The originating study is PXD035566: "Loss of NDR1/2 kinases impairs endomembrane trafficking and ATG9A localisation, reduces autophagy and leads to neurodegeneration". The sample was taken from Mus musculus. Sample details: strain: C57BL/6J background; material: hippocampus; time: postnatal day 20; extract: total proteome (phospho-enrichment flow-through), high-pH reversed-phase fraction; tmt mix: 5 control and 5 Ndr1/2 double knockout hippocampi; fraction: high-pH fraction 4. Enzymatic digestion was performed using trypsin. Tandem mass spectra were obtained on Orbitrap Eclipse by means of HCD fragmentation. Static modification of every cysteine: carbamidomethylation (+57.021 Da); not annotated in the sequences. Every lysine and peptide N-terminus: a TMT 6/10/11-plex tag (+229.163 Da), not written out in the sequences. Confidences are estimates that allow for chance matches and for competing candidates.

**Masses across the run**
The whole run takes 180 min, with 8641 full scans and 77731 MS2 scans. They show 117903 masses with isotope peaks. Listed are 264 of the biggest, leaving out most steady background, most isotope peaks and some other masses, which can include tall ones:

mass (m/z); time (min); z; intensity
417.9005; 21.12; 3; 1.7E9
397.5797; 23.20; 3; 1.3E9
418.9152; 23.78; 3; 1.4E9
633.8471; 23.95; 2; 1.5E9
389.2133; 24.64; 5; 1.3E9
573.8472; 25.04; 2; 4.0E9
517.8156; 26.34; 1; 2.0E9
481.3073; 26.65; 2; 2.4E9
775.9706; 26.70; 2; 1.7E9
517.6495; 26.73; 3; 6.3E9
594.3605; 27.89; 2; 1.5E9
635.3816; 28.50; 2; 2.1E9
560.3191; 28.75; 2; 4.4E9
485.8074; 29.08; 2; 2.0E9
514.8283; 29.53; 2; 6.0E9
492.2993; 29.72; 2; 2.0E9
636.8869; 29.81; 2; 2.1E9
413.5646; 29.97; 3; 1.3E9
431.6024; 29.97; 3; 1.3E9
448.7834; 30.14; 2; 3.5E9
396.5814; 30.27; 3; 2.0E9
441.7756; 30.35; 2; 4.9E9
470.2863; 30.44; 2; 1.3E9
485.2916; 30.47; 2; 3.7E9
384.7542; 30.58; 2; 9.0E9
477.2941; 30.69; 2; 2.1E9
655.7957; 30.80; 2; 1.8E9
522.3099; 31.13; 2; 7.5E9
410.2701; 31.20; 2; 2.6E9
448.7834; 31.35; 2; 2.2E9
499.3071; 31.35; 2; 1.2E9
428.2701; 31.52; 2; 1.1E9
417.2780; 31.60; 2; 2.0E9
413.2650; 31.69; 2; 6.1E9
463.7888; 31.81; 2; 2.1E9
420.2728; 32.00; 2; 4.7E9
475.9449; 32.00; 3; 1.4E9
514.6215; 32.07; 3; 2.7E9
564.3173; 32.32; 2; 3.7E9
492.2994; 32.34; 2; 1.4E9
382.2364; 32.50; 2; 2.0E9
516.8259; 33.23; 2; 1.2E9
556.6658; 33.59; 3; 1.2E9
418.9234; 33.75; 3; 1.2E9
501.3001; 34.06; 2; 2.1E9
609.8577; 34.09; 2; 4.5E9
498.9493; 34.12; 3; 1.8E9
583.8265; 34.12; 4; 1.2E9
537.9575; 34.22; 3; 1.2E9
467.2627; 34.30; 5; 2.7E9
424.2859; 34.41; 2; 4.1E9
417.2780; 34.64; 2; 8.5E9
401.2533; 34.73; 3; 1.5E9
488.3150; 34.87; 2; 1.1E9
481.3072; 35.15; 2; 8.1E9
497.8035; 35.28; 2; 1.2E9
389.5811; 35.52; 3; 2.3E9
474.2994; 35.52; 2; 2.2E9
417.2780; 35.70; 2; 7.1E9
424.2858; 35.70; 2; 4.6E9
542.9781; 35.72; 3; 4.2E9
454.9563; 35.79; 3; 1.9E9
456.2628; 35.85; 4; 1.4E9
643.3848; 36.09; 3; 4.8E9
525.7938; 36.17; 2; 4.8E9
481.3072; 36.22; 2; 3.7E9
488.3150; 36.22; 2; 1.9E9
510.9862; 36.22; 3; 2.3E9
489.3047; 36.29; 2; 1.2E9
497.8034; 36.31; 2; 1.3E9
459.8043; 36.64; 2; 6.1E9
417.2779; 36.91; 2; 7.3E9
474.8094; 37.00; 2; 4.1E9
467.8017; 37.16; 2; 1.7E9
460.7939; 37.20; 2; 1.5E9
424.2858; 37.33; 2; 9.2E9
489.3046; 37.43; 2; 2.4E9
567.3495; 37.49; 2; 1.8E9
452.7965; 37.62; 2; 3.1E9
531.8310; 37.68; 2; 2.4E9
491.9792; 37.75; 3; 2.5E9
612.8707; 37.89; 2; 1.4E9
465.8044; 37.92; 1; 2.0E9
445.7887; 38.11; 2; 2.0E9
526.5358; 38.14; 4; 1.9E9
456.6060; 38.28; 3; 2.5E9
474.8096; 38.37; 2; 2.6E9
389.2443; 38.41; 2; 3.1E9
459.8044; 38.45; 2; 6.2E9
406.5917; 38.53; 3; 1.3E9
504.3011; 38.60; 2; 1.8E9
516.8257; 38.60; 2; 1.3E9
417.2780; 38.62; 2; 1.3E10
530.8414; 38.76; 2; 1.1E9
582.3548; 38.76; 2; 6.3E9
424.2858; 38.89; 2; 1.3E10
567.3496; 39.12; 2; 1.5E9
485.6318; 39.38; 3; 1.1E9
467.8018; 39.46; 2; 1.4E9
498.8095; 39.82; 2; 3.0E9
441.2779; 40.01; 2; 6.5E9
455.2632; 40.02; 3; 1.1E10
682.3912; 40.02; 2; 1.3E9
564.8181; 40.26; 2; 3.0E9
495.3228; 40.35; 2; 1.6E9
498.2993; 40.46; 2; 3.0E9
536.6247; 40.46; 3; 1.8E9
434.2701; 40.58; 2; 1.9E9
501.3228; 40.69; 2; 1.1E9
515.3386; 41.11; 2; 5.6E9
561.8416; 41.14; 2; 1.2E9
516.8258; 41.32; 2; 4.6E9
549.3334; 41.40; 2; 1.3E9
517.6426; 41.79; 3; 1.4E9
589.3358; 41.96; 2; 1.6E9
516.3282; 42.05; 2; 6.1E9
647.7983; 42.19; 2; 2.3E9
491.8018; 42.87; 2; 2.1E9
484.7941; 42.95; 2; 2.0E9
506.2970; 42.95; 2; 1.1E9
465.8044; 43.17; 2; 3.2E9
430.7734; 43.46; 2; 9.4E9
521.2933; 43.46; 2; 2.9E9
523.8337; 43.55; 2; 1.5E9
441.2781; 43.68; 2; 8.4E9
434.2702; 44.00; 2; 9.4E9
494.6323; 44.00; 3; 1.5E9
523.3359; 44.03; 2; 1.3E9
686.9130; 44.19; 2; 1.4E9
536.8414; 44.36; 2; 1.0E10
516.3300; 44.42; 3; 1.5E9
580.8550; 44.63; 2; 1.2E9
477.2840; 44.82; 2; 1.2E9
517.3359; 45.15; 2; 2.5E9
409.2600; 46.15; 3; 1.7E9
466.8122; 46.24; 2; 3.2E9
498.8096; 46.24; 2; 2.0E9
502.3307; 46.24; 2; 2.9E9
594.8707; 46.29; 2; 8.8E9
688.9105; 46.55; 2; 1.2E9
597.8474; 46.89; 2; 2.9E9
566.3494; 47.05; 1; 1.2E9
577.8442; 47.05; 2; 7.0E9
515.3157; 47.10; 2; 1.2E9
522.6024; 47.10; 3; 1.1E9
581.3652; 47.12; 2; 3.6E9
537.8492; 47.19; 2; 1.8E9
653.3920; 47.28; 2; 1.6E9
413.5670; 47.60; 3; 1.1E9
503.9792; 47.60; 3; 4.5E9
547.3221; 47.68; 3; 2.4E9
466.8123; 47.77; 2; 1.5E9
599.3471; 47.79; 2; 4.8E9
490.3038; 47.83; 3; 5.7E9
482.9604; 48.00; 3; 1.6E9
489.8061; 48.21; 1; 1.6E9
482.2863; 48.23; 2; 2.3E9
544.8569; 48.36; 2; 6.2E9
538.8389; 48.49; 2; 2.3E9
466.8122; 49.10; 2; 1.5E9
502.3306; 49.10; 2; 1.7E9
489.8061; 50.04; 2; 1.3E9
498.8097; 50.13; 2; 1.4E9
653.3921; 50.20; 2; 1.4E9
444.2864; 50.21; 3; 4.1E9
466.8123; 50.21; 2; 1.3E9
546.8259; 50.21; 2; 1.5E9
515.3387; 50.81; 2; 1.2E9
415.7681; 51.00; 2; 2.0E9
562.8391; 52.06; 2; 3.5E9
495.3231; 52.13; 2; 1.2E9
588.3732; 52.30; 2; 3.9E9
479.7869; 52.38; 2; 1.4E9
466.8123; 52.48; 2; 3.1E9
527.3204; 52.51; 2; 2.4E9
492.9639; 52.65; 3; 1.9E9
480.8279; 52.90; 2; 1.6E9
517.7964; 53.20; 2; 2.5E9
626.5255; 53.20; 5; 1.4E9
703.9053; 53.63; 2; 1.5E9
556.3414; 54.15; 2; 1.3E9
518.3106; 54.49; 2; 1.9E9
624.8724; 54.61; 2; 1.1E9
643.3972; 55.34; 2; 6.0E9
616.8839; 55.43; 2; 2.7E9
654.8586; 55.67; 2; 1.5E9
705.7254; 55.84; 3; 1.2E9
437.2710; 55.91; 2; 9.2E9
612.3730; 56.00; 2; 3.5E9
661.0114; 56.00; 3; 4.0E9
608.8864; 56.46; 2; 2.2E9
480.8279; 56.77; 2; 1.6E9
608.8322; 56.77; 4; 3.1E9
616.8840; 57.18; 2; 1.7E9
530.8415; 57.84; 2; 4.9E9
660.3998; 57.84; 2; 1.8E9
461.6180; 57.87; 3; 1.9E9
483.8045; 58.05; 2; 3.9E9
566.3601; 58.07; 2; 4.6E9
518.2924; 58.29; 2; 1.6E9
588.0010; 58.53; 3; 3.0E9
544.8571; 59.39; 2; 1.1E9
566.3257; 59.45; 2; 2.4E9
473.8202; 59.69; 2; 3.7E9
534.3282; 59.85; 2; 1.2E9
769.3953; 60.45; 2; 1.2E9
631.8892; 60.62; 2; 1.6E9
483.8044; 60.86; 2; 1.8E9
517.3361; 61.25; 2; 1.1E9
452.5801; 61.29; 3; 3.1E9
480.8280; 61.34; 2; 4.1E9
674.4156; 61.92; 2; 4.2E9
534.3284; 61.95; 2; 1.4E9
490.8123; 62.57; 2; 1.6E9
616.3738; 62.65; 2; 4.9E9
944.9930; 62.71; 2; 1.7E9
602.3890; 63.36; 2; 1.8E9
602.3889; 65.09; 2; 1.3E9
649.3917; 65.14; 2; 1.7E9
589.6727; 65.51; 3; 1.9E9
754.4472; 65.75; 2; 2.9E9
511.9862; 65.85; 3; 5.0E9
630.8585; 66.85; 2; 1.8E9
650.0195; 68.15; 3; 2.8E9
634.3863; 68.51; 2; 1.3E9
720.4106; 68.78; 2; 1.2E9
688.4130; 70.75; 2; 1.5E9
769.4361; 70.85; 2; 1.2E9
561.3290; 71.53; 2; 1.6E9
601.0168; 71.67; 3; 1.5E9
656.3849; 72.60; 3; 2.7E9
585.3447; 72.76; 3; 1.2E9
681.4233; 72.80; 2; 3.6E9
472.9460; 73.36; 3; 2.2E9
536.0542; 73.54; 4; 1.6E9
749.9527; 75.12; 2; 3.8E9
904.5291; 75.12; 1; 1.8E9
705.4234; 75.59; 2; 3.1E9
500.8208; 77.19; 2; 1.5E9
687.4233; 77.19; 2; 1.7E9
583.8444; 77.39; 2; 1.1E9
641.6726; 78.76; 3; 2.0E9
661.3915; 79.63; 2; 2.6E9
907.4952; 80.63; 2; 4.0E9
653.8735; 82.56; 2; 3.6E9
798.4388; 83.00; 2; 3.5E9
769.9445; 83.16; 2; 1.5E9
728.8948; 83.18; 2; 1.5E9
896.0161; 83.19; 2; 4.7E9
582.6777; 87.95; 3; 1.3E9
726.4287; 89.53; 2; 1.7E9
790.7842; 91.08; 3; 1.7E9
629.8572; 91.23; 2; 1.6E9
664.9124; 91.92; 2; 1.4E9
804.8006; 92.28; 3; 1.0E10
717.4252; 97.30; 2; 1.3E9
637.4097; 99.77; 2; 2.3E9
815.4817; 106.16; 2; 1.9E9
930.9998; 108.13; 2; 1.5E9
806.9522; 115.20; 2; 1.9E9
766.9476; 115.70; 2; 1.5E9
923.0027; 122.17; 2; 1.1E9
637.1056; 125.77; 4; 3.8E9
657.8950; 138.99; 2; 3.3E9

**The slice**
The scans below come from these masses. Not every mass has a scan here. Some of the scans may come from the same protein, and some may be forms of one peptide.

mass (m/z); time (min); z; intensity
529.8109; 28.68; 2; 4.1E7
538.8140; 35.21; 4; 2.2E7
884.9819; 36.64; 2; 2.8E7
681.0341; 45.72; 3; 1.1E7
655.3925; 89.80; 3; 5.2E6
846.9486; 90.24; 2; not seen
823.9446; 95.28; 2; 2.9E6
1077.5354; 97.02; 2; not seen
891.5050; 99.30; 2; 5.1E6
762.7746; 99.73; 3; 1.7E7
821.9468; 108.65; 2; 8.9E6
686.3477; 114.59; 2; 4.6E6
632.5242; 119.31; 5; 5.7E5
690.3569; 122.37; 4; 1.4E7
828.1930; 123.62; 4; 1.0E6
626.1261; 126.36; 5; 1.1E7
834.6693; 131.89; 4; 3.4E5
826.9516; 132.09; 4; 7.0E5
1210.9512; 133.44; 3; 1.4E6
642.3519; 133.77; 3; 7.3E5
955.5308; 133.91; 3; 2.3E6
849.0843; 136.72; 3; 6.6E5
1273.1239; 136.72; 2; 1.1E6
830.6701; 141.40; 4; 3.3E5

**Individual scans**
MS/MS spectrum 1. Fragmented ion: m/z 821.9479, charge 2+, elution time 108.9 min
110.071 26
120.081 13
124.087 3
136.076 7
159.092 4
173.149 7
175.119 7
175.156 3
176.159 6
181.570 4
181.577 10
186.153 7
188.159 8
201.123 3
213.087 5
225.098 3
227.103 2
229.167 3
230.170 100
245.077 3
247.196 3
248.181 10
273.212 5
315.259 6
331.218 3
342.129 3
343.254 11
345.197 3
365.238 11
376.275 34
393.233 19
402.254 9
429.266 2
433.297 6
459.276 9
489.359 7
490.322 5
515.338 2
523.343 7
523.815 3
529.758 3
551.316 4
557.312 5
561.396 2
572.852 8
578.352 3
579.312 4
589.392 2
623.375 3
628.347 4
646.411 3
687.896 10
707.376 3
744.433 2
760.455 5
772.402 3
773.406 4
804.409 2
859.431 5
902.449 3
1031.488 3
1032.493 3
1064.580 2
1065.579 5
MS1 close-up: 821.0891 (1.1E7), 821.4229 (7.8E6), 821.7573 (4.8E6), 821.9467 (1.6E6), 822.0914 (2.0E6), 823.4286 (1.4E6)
Fragment assignments: whole tag (230.170), y1 (376.275), b1 (393.233), a1 (365.238), y2 (489.359), imm Y (136.076), imm W (159.092), b2 (579.312), a2 (551.316), y7 (1064.580)
Candidates:
1. YWPDEYALK, probability 0.98
From: Tyrosine-protein phosphatase non-receptor type 11 (Ptpn11, P35235)

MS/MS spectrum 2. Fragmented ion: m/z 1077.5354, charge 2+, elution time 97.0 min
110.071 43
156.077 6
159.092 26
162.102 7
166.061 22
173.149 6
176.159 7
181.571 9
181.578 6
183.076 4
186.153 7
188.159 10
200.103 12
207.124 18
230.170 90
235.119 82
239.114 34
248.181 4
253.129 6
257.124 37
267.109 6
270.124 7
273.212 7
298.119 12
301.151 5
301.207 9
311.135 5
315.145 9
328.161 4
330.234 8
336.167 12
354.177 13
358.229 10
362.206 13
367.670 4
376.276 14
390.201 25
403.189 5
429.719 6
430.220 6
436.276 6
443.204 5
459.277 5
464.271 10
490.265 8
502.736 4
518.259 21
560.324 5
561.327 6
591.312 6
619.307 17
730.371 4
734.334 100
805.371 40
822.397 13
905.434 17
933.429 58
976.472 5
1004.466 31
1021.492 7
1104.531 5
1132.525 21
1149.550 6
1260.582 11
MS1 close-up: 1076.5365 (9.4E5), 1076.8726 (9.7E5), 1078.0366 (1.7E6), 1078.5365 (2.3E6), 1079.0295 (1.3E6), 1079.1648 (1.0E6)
Fragment assignments: b4 (734.334), whole tag (230.170), internal-PH (235.119), b6 (933.429), imm H (110.071), b5 (805.371), y2 (257.124), y2-H2O (239.114), b7 (1004.466), imm W (159.092), b1 (390.201), b8 (1132.525), b2 (518.259), internal-PH-CO (207.124), b3 (619.307), a6 (905.434), a1 (362.206), y3 (354.177), y3-H2O (336.167), internal-AQ (200.103), b9 (1260.582), internal-QW (315.145), a2 (490.265), a3 (591.312), a7 (976.472), a8 (1104.531), internal-QQW (443.204), internal-QAQ (328.161)
Candidates:
1. CQTDAQAQQWQLLPHT, probability 0.99
From: Polypeptide N-acetylgalactosaminyltransferase 16 (Galnt16, Q9JJ61)

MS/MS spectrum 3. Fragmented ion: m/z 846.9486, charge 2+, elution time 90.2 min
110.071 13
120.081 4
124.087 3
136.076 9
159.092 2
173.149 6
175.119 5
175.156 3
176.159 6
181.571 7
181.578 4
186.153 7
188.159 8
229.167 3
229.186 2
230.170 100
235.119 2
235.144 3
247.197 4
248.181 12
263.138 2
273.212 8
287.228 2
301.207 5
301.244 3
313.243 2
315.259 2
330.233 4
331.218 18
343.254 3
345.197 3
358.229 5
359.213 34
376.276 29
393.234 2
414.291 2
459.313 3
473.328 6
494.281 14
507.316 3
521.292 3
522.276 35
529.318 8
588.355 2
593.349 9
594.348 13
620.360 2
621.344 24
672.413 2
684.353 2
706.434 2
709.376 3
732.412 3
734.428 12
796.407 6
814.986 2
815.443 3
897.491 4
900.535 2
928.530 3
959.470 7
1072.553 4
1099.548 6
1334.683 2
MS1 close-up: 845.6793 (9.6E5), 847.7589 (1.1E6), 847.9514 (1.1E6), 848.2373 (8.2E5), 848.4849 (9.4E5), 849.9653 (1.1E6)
Fragment assignments: whole tag (230.170), b2 (522.276), b1 (359.213), y1 (376.276), b3 (621.344), a1 (331.218), a2 (494.281), y3 (594.348), b4 (734.428), imm Y (136.076), a3 (593.349), y6 (959.470), y5 (796.407), b7 (1099.548), b5 (897.491), y7 (1072.553), y2 (507.316), internal-YV-CO (235.144), y4 (709.376), y9 (1334.683), a4 (706.434), internal-YV (263.138)
Candidates:
1. EYVLYSDSMK, probability 0.99
From: Sorting nexin-30 (Snx30, Q8CE50)

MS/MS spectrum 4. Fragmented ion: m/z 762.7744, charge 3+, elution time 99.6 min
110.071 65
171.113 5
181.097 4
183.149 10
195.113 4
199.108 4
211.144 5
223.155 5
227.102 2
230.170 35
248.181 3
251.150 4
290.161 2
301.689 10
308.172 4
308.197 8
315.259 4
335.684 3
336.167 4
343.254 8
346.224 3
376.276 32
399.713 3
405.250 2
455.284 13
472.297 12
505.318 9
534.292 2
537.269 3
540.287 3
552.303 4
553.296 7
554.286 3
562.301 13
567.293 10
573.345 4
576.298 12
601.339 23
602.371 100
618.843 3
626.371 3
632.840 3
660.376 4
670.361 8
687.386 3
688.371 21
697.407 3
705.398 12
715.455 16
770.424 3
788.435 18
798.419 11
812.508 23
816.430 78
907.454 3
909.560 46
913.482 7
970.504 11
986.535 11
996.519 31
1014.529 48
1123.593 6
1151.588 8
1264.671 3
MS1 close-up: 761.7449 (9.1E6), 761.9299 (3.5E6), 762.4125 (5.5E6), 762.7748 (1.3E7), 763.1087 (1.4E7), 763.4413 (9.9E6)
Fragment assignments: y3 (602.371), b5 (816.430), imm H (110.071), b7 (1014.529), y6 (909.560), whole tag (230.170), y1 (376.276), b7-H2O (996.519), b3 (601.339), y5 (812.508), b4 (688.371), a5 (788.435), y4 (715.455), y6^2+ (455.284), b2 (472.297), b8^2+ (576.298), a7 (986.535), b5-H2O (798.419), y3^2+ (301.689), internal-IP-CO (183.149), b8-H2O^2+ (567.293), y2 (505.318), internal-IPP (308.197), b8 (1151.588), b1 (343.254), b4-H2O (670.361), b6 (913.482), a8 (1123.593), internal-IP (211.144), internal-PT-CO (171.113), internal-HL-CO (223.155), internal-PT-H2O (181.097), internal-PP (195.113), internal-PT (199.108), a1 (315.259), internal-HL (251.150), a3 (573.345), a4 (660.376), internal-PTH (336.167), b9 (1264.671), b9^2+ (632.840), internal-PPLPE (534.292), internal-PE (227.102), internal-PPLP (405.250)
Candidates:
1. LEESQPTHLIPPLPEK, probability 0.99
From: Sorting nexin-30 (Snx30, Q8CE50)

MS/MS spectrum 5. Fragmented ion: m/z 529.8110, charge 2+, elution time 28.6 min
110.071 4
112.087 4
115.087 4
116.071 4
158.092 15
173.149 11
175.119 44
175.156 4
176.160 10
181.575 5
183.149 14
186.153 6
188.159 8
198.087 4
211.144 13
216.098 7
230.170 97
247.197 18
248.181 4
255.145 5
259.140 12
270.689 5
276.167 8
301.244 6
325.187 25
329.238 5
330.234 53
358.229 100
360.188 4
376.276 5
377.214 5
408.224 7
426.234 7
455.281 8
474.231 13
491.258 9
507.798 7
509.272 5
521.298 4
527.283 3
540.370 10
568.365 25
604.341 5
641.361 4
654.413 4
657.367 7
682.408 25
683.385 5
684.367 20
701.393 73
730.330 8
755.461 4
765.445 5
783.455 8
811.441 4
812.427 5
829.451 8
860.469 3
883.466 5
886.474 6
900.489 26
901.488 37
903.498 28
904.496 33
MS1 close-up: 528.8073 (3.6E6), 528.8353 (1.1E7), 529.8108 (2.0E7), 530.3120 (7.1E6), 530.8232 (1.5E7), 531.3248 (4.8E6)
Fragment assignments: b1 (358.229), whole tag (230.170), y6 (701.393), a1 (330.234), y1 (175.119), b3 (568.365), b4 (682.408), internal-PLN (325.187), y6-NH3 (684.367), y1-NH3 (158.092), internal-PL-CO (183.149), y4-NH3 (474.231), internal-PL (211.144), y2-NH3 (259.140), a3 (540.370), y4 (491.258), b2 (455.281), y2 (276.167), b5 (783.455), internal-PLNT (426.234), internal-NT (216.098), y3 (377.214), y5 (604.341), y6-H2O (683.385), b5-H2O (765.445), internal-NT-H2O (198.087), y3-NH3 (360.188), a5 (755.461), a4 (654.413), imm R-NH3 (112.087), prec-NH3^2+ (521.298), internal-PLNTT (527.283)
Candidates:
1. QPLNTTR, probability 0.99
From: Tyrosine-protein phosphatase non-receptor type 11 (Ptpn11, P35235)

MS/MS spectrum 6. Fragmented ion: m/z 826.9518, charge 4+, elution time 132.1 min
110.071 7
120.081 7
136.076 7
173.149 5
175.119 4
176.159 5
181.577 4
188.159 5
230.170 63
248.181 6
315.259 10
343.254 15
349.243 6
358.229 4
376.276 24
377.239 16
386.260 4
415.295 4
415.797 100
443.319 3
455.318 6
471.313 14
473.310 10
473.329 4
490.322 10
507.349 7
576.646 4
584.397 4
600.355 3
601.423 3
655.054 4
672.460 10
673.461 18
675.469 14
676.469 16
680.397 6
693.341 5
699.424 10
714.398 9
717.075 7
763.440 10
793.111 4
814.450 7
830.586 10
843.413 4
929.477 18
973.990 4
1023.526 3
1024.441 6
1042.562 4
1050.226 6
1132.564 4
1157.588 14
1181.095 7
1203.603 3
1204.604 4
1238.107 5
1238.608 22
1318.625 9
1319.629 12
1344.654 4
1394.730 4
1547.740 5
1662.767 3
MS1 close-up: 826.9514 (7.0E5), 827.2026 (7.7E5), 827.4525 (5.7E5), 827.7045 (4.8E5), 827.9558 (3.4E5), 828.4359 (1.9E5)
Fragment assignments: y3^2+ (415.797), whole tag (230.170), y1 (376.276), b6 (929.477), b1 (343.254), b2 (471.313), b8 (1157.588), y3 (830.586), a1 (315.259), b4 (699.424), y4^2+ (473.310), b5 (814.450), imm F (120.081), internal-PK (455.318), b20^2+ (1238.107), b3 (584.397), b13^2+ (843.413), b7 (1042.562), a2 (443.319)
Candidates:
1. LQLDDDIDGEARDLFVTVDDPKK, probability 0.98
From: Sorting nexin-30 (Snx30, Q8CE50)

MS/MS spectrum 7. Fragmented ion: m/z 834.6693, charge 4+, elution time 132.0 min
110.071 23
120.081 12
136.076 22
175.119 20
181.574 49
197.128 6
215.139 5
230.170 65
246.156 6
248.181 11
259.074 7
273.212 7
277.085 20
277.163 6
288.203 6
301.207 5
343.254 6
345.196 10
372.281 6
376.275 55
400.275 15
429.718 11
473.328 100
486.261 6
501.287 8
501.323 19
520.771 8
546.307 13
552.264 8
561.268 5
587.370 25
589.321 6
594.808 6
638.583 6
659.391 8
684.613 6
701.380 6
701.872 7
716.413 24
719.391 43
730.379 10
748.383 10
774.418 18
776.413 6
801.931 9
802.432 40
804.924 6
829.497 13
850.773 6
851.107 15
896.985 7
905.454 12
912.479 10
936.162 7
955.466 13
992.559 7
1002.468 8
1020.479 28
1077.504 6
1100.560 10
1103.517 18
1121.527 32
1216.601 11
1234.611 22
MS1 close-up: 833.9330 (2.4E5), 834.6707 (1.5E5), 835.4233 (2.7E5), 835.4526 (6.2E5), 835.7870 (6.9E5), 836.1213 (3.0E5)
Fragment assignments: whole tag (230.170), imm H (110.071), y1 (175.119), b5 (774.418), b3 (546.307), imm F (120.081), b10-CH4SO (1216.601), y12^2+ (748.383), b4 (659.391), y15^2+ (896.985), y13^2+ (804.924), y2 (246.156)
Candidates:
1. TNTLDM(+15.99)QSSGFDALLHEVQEIRETQAR picked at isotope +1, probability 0.90
From: Transmembrane and coiled-coil domains protein 1 (Tmcc1, Q69ZZ6)

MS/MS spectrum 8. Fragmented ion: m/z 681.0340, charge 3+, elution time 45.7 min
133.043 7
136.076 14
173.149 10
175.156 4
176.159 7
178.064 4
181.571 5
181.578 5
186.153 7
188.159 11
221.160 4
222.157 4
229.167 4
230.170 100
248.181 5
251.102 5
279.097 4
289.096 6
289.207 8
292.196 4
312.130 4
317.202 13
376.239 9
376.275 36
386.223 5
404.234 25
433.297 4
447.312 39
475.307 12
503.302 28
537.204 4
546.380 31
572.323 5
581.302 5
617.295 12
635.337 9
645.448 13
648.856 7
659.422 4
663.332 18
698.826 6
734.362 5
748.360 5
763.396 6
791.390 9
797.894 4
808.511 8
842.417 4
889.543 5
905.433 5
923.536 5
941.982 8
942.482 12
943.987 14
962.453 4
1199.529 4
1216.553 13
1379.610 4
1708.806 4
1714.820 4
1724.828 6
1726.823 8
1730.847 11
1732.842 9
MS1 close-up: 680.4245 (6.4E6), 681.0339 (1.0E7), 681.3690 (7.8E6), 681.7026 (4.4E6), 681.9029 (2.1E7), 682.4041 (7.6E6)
Fragment assignments: whole tag (230.170), y2 (447.312), y1 (376.275), y3 (546.380), b3 (503.302), b2 (404.234), b4 (663.332), imm Y (136.076), y4 (645.448), b1 (317.202), b9-NH3 (1216.553), b9^2+ (617.295), a3 (475.307), a4 (635.337), a2 (376.239), b5 (791.390), y5 (808.511), a1 (289.207), imm C(cam) (133.043), a5 (763.396), b10^2+ (698.826), internal-CQ (289.096), b11^2+ (748.360), internal-DY-CO (251.102), y6 (923.536), b6 (905.433), b2-H2O (386.223), internal-DY (279.097), b12^2+ (797.894), b7 (962.453), b10-NH3 (1379.610)
Candidates:
1. SSVCQNGRDYVVAK, probability 0.99
From: Sortilin (Sort1, Q6PHU5)

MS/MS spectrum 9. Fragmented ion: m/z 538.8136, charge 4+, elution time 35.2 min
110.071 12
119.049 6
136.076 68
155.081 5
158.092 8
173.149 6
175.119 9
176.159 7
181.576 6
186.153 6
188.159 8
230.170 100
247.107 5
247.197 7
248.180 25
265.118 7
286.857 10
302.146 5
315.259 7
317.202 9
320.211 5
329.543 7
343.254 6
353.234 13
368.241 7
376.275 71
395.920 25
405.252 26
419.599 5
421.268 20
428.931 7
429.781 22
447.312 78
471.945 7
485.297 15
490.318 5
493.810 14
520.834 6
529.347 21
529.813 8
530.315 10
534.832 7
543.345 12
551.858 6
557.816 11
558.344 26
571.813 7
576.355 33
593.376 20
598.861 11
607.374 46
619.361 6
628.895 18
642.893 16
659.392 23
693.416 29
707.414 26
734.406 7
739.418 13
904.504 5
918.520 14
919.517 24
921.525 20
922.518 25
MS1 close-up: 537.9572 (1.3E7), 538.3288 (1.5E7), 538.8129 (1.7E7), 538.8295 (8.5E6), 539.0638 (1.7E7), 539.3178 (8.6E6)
Fragment assignments: whole tag (230.170), y2 (447.312), y1 (376.275), imm Y (136.076), b6^2+ (607.374), y3 (576.355), b8^2+ (707.414), b6^3+ (405.252), y3-H2O (558.344), b3^2+ (429.781), b3-NH3^2+ (421.268), b7^2+ (642.893), b4-NH3^2+ (485.297), b4^2+ (493.810), y4 (739.418), b5^2+ (543.345), b6-NH3^2+ (598.861), b3^3+ (286.857), b7^3+ (428.931), b5-NH3^2+ (534.832), b4^3+ (329.543), b8^3+ (471.945)
Candidates:
1. KRDQVQAEYEAK, probability 0.99
From: Sorting nexin-30 (Snx30, Q8CE50)

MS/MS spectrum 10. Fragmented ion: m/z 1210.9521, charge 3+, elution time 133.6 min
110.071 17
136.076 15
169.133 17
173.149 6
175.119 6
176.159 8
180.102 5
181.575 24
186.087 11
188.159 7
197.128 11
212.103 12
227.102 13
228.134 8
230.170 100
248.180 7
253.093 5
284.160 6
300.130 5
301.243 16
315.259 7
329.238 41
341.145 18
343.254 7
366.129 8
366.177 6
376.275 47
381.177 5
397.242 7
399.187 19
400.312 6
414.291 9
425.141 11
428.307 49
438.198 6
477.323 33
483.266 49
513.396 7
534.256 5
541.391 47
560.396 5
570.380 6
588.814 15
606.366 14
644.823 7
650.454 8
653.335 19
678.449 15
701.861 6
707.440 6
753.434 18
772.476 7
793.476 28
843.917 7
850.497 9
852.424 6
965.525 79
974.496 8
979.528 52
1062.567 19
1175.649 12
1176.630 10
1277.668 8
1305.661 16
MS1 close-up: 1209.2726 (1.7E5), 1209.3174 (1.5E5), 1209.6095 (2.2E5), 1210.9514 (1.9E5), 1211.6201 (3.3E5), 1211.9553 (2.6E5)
Fragment assignments: whole tag (230.170), b7 (965.525), y6 (979.528), b2 (428.307), b7^2+ (483.266), b3 (541.391), y1 (376.275), b1 (329.238), y2 (477.323), b5 (793.476), b10^2+ (653.335), internal-PVSD (399.187), y7-CH4SO (1062.567), internal-PNE (341.145), y4 (753.434), internal-PV-CO (169.133), imm H (110.071), a1 (301.243), b10 (1305.661), b9^2+ (588.814), imm Y (136.076), b4 (678.449), y3 (606.366), internal-EP (227.102), internal-PN (212.103), y8-CH4SO (1175.649), internal-PV (197.128), internal-HDGD (425.141), internal-NA (186.087), b9 (1176.630), b6 (850.497), internal-IN (228.134), a10 (1277.668), a4 (650.454), internal-SDY (366.129), b5^2+ (397.242), b10-NH3^2+ (644.823), a3 (513.396), b14-NH3^2+ (843.917), internal-PNEP (438.198), b14^2+ (852.424), internal-PVS (284.160), b11^2+ (701.861), a2 (400.312), internal-LHD (366.177), internal-NAN (300.130), internal-HD (253.093)
Candidates:
1. VVLHDGDPNEPVSDYINANIIM(+15.99)PEFETK, probability 0.99
From: Tyrosine-protein phosphatase non-receptor type 11 (Ptpn11, P35235)

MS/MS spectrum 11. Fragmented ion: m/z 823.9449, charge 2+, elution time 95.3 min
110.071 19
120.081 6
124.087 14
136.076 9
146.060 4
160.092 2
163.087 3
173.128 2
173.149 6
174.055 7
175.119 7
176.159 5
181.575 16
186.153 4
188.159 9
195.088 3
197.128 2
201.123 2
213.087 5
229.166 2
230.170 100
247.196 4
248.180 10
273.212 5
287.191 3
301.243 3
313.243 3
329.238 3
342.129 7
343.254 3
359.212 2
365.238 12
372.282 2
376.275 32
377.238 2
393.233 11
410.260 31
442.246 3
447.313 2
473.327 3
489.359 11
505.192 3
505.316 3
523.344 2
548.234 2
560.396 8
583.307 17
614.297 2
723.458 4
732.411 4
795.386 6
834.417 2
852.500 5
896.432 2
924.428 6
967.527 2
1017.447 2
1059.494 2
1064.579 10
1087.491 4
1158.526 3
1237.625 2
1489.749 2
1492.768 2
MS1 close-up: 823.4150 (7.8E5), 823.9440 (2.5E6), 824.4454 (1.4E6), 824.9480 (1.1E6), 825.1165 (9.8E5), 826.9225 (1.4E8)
Relative to scan 1, the neutral mass is about 3.99 Da heavier. Recurring here: scan 1's b1, y1, y2 and y7. Moved by the same mass: that scan's b2 to 583.307.
Fragment assignments: whole tag (230.170), y1 (376.275), b2 (583.307), a1 (365.238), y2 (489.359), b1 (393.233), y7 (1064.579), imm Y (136.076), y3 (560.396), internal-PDE (342.129), b5 (924.428), b4 (795.386), y5 (852.500), b6 (1087.491), y4 (723.458), b7 (1158.526), internal-PDEY (505.192), y8-NH3 (1237.625), y6 (967.527), a6 (1059.494), a5 (896.432)
Candidates:
1. YW(+3.99)PDEYALK, probability 0.90
From: Tyrosine-protein phosphatase non-receptor type 11 (Ptpn11, P35235)

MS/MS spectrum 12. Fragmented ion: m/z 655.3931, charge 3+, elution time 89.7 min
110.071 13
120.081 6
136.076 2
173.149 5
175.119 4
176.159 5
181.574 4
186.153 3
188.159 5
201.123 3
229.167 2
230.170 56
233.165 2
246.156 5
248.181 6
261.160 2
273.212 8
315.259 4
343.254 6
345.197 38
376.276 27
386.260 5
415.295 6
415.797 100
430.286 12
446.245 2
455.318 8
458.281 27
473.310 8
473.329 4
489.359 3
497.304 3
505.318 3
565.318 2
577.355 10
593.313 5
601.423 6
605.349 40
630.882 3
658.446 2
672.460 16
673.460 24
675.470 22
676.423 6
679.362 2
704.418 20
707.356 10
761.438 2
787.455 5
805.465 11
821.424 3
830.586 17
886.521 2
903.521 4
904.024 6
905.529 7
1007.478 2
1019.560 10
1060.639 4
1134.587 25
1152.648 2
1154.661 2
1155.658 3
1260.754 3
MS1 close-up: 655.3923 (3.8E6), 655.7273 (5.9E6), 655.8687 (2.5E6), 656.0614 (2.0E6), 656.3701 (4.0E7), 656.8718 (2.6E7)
Against scan 6, this peptide measures about 1340.62 Da lighter. Shared peaks include scan 6's y1, y3, y3^2+ and y4^2+.
Fragment assignments: y3^2+ (415.797), whole tag (230.170), b3 (605.349), b1 (345.197), y1 (376.276), b2 (458.281), b8 (1134.587), b4 (704.418), y3 (830.586), a2 (430.286), b5 (805.465), b7 (1019.560), a3 (577.355), internal-PK (455.318), y4^2+ (473.310), imm F (120.081), a4 (676.423), b5-H2O (787.455), y5 (1060.639), y7 (1260.754), internal-VT (201.123), y7^2+ (630.882), b6-H2O (886.521), internal-LF (261.160), internal-LF-CO (233.165)
Candidates:
1. DLFVTVDDPKK, probability 0.99
From: Sorting nexin-30 (Snx30, Q8CE50)

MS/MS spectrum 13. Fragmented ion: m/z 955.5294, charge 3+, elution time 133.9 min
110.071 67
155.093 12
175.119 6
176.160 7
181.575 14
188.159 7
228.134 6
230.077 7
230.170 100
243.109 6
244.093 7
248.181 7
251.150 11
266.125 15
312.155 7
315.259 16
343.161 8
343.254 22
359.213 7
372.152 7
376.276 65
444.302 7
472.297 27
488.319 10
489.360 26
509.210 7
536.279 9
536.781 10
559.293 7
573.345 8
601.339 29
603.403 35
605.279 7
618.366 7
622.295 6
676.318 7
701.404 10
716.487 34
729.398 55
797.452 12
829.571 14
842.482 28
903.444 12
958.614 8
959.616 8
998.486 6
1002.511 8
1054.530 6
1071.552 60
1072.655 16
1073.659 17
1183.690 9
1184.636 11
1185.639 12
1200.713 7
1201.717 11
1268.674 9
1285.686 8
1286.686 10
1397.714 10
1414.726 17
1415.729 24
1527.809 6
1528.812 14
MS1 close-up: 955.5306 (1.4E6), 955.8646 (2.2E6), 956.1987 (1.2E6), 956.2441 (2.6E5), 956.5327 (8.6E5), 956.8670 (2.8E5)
Fragment assignments: whole tag (230.170), imm H (110.071), y1 (376.276), b7 (1071.552), b4 (729.398), y3 (603.403), y4 (716.487), b3 (601.339), b5 (842.482), b2 (472.297), y2 (489.360), b10 13C (1415.729), b1 (343.254), y7 13C (1073.659), b10 (1414.726), a1 (315.259), y7 (1072.655), internal-HQ (266.125), y5 (829.571), b8 13C (1185.639), internal-LH (251.150), b8 (1184.636), a4 (701.404), b9 13C (1286.686), y8-NH3 (1183.690), a3 (573.345), b9 (1285.686), y6 13C (959.616), internal-LND (343.161), y6 (958.614), a2 (444.302), internal-HQNE (509.210), internal-QNE (372.152), y8 (1200.713), internal-ND (230.077), internal-NE (244.093), b11 (1527.809), b7-NH3 (1054.530), internal-QN (243.109), internal-LN (228.134)
Candidates:
1. LEEQLNDLTELHQNEILNLK, probability 0.99
From: Transmembrane and coiled-coil domains protein 1 (Tmcc1, Q69ZZ6)
Another precursor seems to contribute: DMEALNVLPPDVLTR, 2+, precursor 956.52. Ions: y1 (175.119), y4 (488.319), b3 (605.279), b4 (676.318), y7 (797.452), b6 (903.444), b7 (1002.511)

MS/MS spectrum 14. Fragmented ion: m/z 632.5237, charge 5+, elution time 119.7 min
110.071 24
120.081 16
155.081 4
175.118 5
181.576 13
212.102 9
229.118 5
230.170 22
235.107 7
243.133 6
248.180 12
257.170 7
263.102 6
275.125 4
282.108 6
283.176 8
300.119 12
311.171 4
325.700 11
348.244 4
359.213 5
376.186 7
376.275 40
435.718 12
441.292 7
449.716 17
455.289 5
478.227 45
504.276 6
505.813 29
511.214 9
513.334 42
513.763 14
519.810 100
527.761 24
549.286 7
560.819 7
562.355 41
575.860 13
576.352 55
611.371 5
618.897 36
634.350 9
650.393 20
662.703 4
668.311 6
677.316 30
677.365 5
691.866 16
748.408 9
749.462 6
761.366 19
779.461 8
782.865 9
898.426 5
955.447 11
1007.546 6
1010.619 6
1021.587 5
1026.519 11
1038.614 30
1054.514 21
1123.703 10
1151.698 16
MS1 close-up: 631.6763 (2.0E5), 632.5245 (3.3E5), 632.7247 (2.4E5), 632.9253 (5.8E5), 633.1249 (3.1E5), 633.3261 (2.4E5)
Fragment assignments: b6^2+ (478.227), y2 (513.334), y1 (376.275), b10^2+ (677.316), b7^2+ (527.761), imm H (110.071), whole tag (230.170), b7 (1054.514), y3 (650.393), b4 (761.366), b5^2+ (449.716), y9^2+ (691.866), imm F (120.081), internal-PSD (300.119), b6 (955.447), a7 (1026.519), y3^2+ (325.700), b13^2+ (782.865), internal-PSDPGG (511.214), internal-PGG (212.102), y10^2+ (748.408), y8^2+ (634.350), internal-DF-CO (235.107), internal-LDF (376.186), y7^2+ (560.819), y2^2+ (257.170), b2 (549.286), y6 (1007.546), internal-LE (243.133), b10-H2O^2+ (668.311), internal-PSD-H2O (282.108), internal-DF (263.102), y4 (749.462), y6^2+ (504.276), b5 (898.426), internal-LD (229.118), internal-PG (155.081), internal-HH (275.125), internal-PGGV (311.171)
Candidates:
1. TW(+31.99)PDHGVPSDPGGVLDFLEEVHHK, probability 0.85
From: Tyrosine-protein phosphatase non-receptor type 11 (Ptpn11, P35235)

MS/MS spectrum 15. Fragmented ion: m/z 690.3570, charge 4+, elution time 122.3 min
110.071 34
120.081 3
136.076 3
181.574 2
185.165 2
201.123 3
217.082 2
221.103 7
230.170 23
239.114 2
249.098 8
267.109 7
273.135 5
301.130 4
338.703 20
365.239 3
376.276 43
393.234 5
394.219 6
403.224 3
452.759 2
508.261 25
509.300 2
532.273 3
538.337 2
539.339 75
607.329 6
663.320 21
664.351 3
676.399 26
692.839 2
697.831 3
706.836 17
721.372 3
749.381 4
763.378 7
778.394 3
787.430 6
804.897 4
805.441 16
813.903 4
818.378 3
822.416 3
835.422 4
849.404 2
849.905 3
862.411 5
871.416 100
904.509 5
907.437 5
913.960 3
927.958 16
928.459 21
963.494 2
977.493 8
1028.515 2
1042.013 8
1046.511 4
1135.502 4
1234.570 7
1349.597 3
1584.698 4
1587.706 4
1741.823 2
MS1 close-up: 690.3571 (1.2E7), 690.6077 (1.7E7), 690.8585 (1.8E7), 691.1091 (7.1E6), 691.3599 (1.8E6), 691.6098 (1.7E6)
Fragment assignments: b14^2+ (871.416), y2 (539.339), y1 (376.276), imm H (110.071), y3 (676.399), b2 (508.261), whole tag (230.170), b10^2+ (663.320), b15^2+ 13C (928.459), y3^2+ (338.703), b11^2+ (706.836), b15^2+ (927.958), y4 (805.441), b17^2+ (1042.013), b16^2+ (977.493), internal-EH-H2O (249.098), b12^2+ (763.378), internal-EH (267.109), y4-H2O (787.430), b3 (607.329), y4-H2O^2+ (394.219), b14-H2O^2+ (862.411), internal-HY-CO (273.135), b7 (907.437), b1 (393.234), y5 (904.509), internal-HY (301.130), b13^2+ (813.903), b8-NH3 (1046.511), b13-H2O^2+ (804.897), b5 (721.372), b4 (664.351), b6 (778.394), imm Y (136.076), b11-H2O^2+ (697.831), y4^2+ (403.224), a1 (365.239), b8^2+ (532.273), imm F (120.081), internal-SL (201.123), b14 (1741.823), y5^2+ (452.759), internal-TD (217.082), y6^2+ (509.300), internal-EH-CO (239.114)
Candidates:
1. YDVGGGERFDSLTDLVEHYK, probability 0.99
From: Tyrosine-protein phosphatase non-receptor type 11 (Ptpn11, P35235)

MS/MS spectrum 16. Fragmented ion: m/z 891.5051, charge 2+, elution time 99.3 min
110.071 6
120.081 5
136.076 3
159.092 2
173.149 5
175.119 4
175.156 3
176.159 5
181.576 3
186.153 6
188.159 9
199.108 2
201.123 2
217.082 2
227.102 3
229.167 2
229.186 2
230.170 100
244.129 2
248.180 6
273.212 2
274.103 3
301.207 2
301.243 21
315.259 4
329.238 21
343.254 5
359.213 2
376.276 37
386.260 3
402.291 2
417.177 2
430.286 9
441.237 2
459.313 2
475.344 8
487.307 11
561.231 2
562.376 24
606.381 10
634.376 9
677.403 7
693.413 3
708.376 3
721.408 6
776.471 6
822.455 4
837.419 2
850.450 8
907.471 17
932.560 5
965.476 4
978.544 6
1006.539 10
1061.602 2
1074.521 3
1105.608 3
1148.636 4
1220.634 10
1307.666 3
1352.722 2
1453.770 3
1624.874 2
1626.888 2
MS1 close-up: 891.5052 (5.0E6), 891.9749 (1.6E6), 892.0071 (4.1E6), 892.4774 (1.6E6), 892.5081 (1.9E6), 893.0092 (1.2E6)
Fragment assignments: whole tag (230.170), y1 (376.276), y3 (562.376), a1 (301.243), b1 (329.238), b7 (907.471), b3 (487.307), a4 (606.381), b10 (1220.634), b8 (1006.539), b2 (430.286), b4 (634.376), b6 (850.450), y2 (475.344), y4 (677.403), a8 (978.544), y5 (776.471), b5 (721.408), y7 (932.560), imm F (120.081), y9 (1148.636), a6 (822.455), b9 (1105.608), y12 (1453.770), b11 (1307.666), a5 (693.413), internal-SEG (274.103), a2 (402.291), y8 (1061.602), a3 (459.313), y11 (1352.722), internal-SE (217.082)
Candidates:
1. VTGFSEGVVDSVK, probability 0.99
From: Transmembrane and coiled-coil domains protein 1 (Tmcc1, Q69ZZ6)

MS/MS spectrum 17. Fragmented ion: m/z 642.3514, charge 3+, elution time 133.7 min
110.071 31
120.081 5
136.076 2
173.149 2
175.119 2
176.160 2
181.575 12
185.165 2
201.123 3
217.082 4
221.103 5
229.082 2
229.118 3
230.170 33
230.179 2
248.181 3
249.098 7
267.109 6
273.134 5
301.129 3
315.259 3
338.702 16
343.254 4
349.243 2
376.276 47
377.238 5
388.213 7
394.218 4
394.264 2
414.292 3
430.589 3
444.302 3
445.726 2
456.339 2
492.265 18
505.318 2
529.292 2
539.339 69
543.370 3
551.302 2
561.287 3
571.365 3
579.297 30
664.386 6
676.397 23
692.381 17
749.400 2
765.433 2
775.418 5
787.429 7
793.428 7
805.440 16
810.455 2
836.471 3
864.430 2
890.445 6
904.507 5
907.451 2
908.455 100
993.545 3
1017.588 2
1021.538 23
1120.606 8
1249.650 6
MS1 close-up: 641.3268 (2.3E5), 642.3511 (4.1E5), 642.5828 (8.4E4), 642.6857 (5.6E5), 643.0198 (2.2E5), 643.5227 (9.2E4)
Compared with scan 15, the neutral mass is about 833.37 Da lighter. Recurring here: scan 15's y1, y2, y3, y3^2+, y4 and y5. Moved by the same mass: that scan's b14 to 908.455 (b6 here).
Fragment assignments: b6 (908.455), y2 (539.339), y1 (376.276), whole tag (230.170), imm H (110.071), b3 (579.297), y3 (676.397), b7 (1021.538), b2 (492.265), b4 (692.381), y3^2+ (338.702), y4 (805.440), b8 (1120.606), y4-H2O (787.429), internal-EH-H2O (249.098), b5 (793.428), b9 (1249.650), b6-H2O (890.445), internal-EH (267.109), a4 (664.386), imm F (120.081), b1 (377.238), b5-H2O (775.418), internal-HY-CO (273.134), y5 (904.507), internal-TD (217.082), y4-H2O^2+ (394.218), b3-H2O (561.287), a7 (993.545), internal-SL (201.123), internal-HY (301.129), internal-DL (229.118), imm Y (136.076), a3 (551.302), a1 (349.243), a5 (765.433), y6 (1017.588)
Candidates:
1. FDSLTDLVEHYK, probability 0.99
From: Tyrosine-protein phosphatase non-receptor type 11 (Ptpn11, P35235)

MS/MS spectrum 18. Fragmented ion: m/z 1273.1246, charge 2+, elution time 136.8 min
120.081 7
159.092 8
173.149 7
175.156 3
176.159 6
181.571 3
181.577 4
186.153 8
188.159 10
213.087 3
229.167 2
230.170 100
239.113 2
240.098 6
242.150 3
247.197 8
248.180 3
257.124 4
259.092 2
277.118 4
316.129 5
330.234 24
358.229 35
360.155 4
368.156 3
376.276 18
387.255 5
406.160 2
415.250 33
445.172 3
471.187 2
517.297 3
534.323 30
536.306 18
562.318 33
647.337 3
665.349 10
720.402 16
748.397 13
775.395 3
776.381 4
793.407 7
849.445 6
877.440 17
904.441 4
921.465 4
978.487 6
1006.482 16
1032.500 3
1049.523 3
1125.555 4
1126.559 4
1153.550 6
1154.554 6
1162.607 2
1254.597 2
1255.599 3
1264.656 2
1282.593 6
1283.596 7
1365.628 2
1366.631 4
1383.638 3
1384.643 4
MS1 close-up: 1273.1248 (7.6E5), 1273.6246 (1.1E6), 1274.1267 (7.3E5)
Fragment assignments: whole tag (230.170), b1 (358.229), b3 (562.318), b2 (415.250), a3 (534.323), a1 (330.234), y2 (536.306), y1 (376.276), b5 (877.440), b6 (1006.482), a4 (720.402), b4 (748.397), y3 (665.349), imm W (159.092), imm F (120.081), y4 (793.407), b8 13C (1283.596), a6 (978.487), b8 (1282.593), a5 (849.445), b7 13C (1154.554), b7 (1153.550), internal-WE (316.129), a2 (387.255), b9 13C (1384.643), y5-NH3 (904.441), internal-EF (277.118), a7 13C (1126.559), y4-NH3 (776.381), internal-QQ (257.124), y5 (921.465), b9-H2O 13C (1366.631), a7 (1125.555), y6-NH3 (1032.500), internal-WEE (445.172), a8 13C (1255.599), y6 (1049.523), internal-LQ (242.150), b9 (1383.638), y3-H2O (647.337), y4-H2O (775.395), b9-H2O (1365.628), internal-EE (259.092), y7 (1162.607), a8 (1254.597), internal-EEF (406.160)
Candidates:
1. QGFWEEFETLQQQECK, probability 0.99
From: Tyrosine-protein phosphatase non-receptor type 11 (Ptpn11, P35235)

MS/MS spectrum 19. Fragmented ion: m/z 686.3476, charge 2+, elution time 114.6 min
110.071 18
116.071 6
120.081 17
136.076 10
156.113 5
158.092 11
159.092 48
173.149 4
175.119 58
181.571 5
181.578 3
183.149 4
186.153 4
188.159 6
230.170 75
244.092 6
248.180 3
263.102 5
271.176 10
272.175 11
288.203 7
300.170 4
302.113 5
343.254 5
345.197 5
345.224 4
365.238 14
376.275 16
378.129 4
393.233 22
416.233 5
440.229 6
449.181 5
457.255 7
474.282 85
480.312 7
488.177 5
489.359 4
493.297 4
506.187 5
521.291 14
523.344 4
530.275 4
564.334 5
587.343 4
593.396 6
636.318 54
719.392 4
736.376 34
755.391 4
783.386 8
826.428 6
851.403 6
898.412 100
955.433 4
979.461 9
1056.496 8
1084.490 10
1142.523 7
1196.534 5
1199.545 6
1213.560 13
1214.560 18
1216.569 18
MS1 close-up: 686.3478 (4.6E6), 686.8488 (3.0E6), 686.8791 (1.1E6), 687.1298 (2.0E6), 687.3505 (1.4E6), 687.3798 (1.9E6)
Fragment assignments: b5 (898.412), y3 (474.282), whole tag (230.170), y1 (175.119), b3 (636.318), imm W (159.092), y5 (736.376), b1 (393.233), imm F (120.081), b2 (521.291), a1 (365.238), internal-WL-CO (272.175), y1-NH3 (158.092), imm Y (136.076), b6 (1084.490), y2-NH3 (271.176), y7 (979.461), b4 (783.386), a6 (1056.496), y2 (288.203), y3-NH3 (457.255), y6 (851.403), internal-QD (244.092), internal-QDFD (506.187), internal-DW (302.113), internal-FDW (449.181), internal-DF (263.102), internal-WL (300.170), internal-DFD (378.129), a2 (493.297), a4 (755.391)
Candidates:
1. YQDFDWLR, probability 0.99
From: Sorting nexin-30 (Snx30, Q8CE50)

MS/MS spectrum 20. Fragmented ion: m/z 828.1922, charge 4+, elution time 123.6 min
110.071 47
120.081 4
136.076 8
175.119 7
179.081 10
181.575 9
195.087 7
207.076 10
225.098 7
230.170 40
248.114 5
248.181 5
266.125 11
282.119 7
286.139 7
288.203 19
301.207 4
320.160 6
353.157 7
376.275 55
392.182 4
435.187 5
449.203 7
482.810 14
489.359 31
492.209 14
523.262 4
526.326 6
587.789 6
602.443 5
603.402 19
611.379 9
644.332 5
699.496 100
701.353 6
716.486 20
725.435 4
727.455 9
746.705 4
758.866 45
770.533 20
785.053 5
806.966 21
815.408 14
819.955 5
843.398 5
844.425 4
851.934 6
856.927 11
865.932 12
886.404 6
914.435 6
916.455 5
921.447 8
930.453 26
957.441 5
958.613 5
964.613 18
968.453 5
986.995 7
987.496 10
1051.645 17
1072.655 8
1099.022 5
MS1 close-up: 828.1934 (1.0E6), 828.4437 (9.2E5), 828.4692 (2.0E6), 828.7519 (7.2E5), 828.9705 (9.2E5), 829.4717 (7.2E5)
Against scan 13, the neutral mass is about 445.17 Da heavier. The peaks in common include that scan's y1, y2, y3, y4, y6 and y7.
Fragment assignments: y1 (376.275), imm H (110.071), b10^2+ (758.866), whole tag (230.170), y2 (489.359), b13^2+ (930.453), y4 (716.486), y3 (603.402), b11^2+ (815.408), b12^2+ (865.932), b12-H2O^2+ (856.927), b14^2+ 13C (987.496), b13-H2O^2+ (921.447), y7 (1072.655), b14^2+ (986.995), b9^2+ (701.353), b7^2+ (587.789), y6 (958.613), b8^2+ (644.332), b16^3+ (746.705)
Candidates:
1. CERLEEQLNDLTELHQNEILNLK, probability 0.99
From: Transmembrane and coiled-coil domains protein 1 (Tmcc1, Q69ZZ6)

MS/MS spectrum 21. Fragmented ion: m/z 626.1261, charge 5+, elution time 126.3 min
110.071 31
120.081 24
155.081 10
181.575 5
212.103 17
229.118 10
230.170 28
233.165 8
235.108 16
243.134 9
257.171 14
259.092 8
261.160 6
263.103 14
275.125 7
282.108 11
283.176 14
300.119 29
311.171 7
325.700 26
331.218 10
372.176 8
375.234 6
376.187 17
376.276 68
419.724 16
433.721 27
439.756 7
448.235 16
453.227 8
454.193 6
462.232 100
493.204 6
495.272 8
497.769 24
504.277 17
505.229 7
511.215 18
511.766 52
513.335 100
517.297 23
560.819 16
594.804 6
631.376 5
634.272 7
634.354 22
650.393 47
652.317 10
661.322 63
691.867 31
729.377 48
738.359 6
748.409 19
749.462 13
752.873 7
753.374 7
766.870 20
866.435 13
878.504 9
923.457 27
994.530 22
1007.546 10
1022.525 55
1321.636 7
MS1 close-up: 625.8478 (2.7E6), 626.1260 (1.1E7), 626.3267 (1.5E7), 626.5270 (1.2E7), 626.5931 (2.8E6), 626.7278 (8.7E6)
Relative to scan 14, this peptide measures about 31.99 Da lighter. Recurring here: that scan's y3^2+, y4, y6, y6^2+, y7^2+, y8^2+, y9^2+ and y10^2+. Shifted by that mass, divided by the ion's charge: that scan's b2 to 517.297, b4 to 729.377, b5 to 866.435, b5^2+ to 433.721, b6 to 923.457.
Fragment assignments: b6^2+ (462.232), y2 (513.335), y1 (376.276), b10^2+ (661.322), b7 (1022.525), b7^2+ (511.766), b4 (729.377), y3 (650.393), imm H (110.071), y9^2+ (691.867), internal-PSD (300.119), whole tag (230.170), b6 (923.457), b5^2+ (433.721), y3^2+ (325.700), imm F (120.081), b2 (517.297), y8^2+ (634.354), a7 (994.530), b13^2+ (766.870), y10^2+ (748.409), internal-PSDPGG (511.215), internal-LDF (376.187), internal-PGG (212.103), y6^2+ (504.277), y7^2+ (560.819), internal-DF-CO (235.108), internal-DF (263.103), y2^2+ (257.171), b5 (866.435), y4 (749.462), internal-PSD-H2O (282.108), y6 (1007.546), b10-H2O^2+ (652.317), internal-LD (229.118), internal-PG (155.081), b1 (331.218), internal-LE (243.134), y5 (878.504), y6-H2O^2+ (495.272), internal-FL-CO (233.165), internal-LEE (372.176), b6-H2O^2+ (453.227), internal-EE (259.092), b10 (1321.636), internal-HH (275.125), internal-PGGV (311.171), internal-DFLE (505.229), y5^2+ (439.756), y4^2+ (375.234), internal-FL (261.160), b12^2+ (738.359), internal-PSDPG (454.193), b9-H2O^2+ (594.804)
Candidates:
1. TWPDHGVPSDPGGVLDFLEEVHHK, probability 0.99
From: Tyrosine-protein phosphatase non-receptor type 11 (Ptpn11, P35235)

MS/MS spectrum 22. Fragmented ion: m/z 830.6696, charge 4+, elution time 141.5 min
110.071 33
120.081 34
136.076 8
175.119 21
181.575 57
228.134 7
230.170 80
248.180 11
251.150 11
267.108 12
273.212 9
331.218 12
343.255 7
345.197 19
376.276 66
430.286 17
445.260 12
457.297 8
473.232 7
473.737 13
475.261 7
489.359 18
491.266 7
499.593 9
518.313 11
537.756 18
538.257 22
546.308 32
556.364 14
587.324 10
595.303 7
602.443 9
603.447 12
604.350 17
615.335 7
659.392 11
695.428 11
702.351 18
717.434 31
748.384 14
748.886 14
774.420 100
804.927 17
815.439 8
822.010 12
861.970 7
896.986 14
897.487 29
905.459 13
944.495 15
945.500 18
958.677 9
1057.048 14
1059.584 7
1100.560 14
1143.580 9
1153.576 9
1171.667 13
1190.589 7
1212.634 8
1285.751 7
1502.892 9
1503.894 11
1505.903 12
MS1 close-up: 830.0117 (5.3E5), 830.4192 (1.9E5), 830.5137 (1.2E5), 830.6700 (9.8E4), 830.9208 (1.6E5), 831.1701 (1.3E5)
Fragment assignments: b5 (774.420), whole tag (230.170), imm F (120.081), imm H (110.071), b3 (546.308), y15^2+ 13C (897.487), y1 (175.119), y16-H2O^2+ (945.500), y13^2+ (804.927), y12^2+ 13C (748.886), y12^2+ (748.384), y15^2+ (896.986), b6 (905.459), b2 (445.260), b1 (331.218), b4 (659.392), a3 (518.313), y20^2+ (1143.580), y10-NH3 (1212.634), y4 (475.261), y10^2+ (615.335)
Candidates:
1. TNTLDMQSSGFDALLHEVQEIRETQAR picked at isotope +1, probability 0.99
From: Transmembrane and coiled-coil domains protein 1 (Tmcc1, Q69ZZ6)

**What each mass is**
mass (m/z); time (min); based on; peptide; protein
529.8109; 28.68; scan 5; QPLNTTR; Ptpn11
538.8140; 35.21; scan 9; KRDQVQAEYEAK; Snx30
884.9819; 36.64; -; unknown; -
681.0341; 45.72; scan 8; SSVCQNGRDYVVAK; Sort1
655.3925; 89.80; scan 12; DLFVTVDDPKK; Snx30
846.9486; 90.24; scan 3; EYVLYSDSMK; Snx30
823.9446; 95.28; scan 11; YW(+3.99)PDEYALK; Ptpn11
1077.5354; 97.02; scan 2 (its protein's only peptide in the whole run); CQTDAQAQQWQLLPHT; Galnt16 (rests on one peptide)
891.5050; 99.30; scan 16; VTGFSEGVVDSVK; Tmcc1
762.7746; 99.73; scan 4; LEESQPTHLIPPLPEK; Snx30
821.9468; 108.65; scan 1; YWPDEYALK; Ptpn11
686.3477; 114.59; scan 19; YQDFDWLR; Snx30
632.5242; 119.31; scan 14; TW(+31.99)PDHGVPSDPGGVLDFLEEVHHK; Ptpn11
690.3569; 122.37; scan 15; YDVGGGERFDSLTDLVEHYK; Ptpn11
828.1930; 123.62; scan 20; CERLEEQLNDLTELHQNEILNLK; Tmcc1
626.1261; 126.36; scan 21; TWPDHGVPSDPGGVLDFLEEVHHK; Ptpn11
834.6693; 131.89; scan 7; TNTLDM(+15.99)QSSGFDALLHEVQEIRETQAR picked at isotope +1; Tmcc1
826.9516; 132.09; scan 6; LQLDDDIDGEARDLFVTVDDPKK; Snx30
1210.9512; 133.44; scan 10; VVLHDGDPNEPVSDYINANIIM(+15.99)PEFETK; Ptpn11
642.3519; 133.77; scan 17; FDSLTDLVEHYK; Ptpn11
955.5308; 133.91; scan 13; LEEQLNDLTELHQNEILNLK; Tmcc1
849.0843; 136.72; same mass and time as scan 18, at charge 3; QGFWEEFETLQQQECK; Ptpn11
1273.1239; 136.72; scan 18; QGFWEEFETLQQQECK; Ptpn11
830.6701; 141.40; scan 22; TNTLDMQSSGFDALLHEVQEIRETQAR picked at isotope +1; Tmcc1

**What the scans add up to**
- Scans 1, 5, 10, 11, 14, 15, 17, 18 and 21: 7 peptides of Tyrosine-protein phosphatase non-receptor type 11 (Ptpn11, P35235). These scans cover residues 179-198, 214-220, 245-260, 290-317, 370-378 and 422-445 of its 593 residues.
- Scans 3, 4, 6, 9, 12 and 19: 6 peptides of Sorting nexin-30 (Snx30, Q8CE50). These scans cover residues 78-100, 133-140, 143-158, 329-338 and 343-354 of its 437 residues.
- Scans 7, 13, 16, 20 and 22: 4 peptides of Transmembrane and coiled-coil domains protein 1 (Tmcc1, Q69ZZ6). These scans cover residues 332-344, 445-471 and 501-523 of its 649 residues.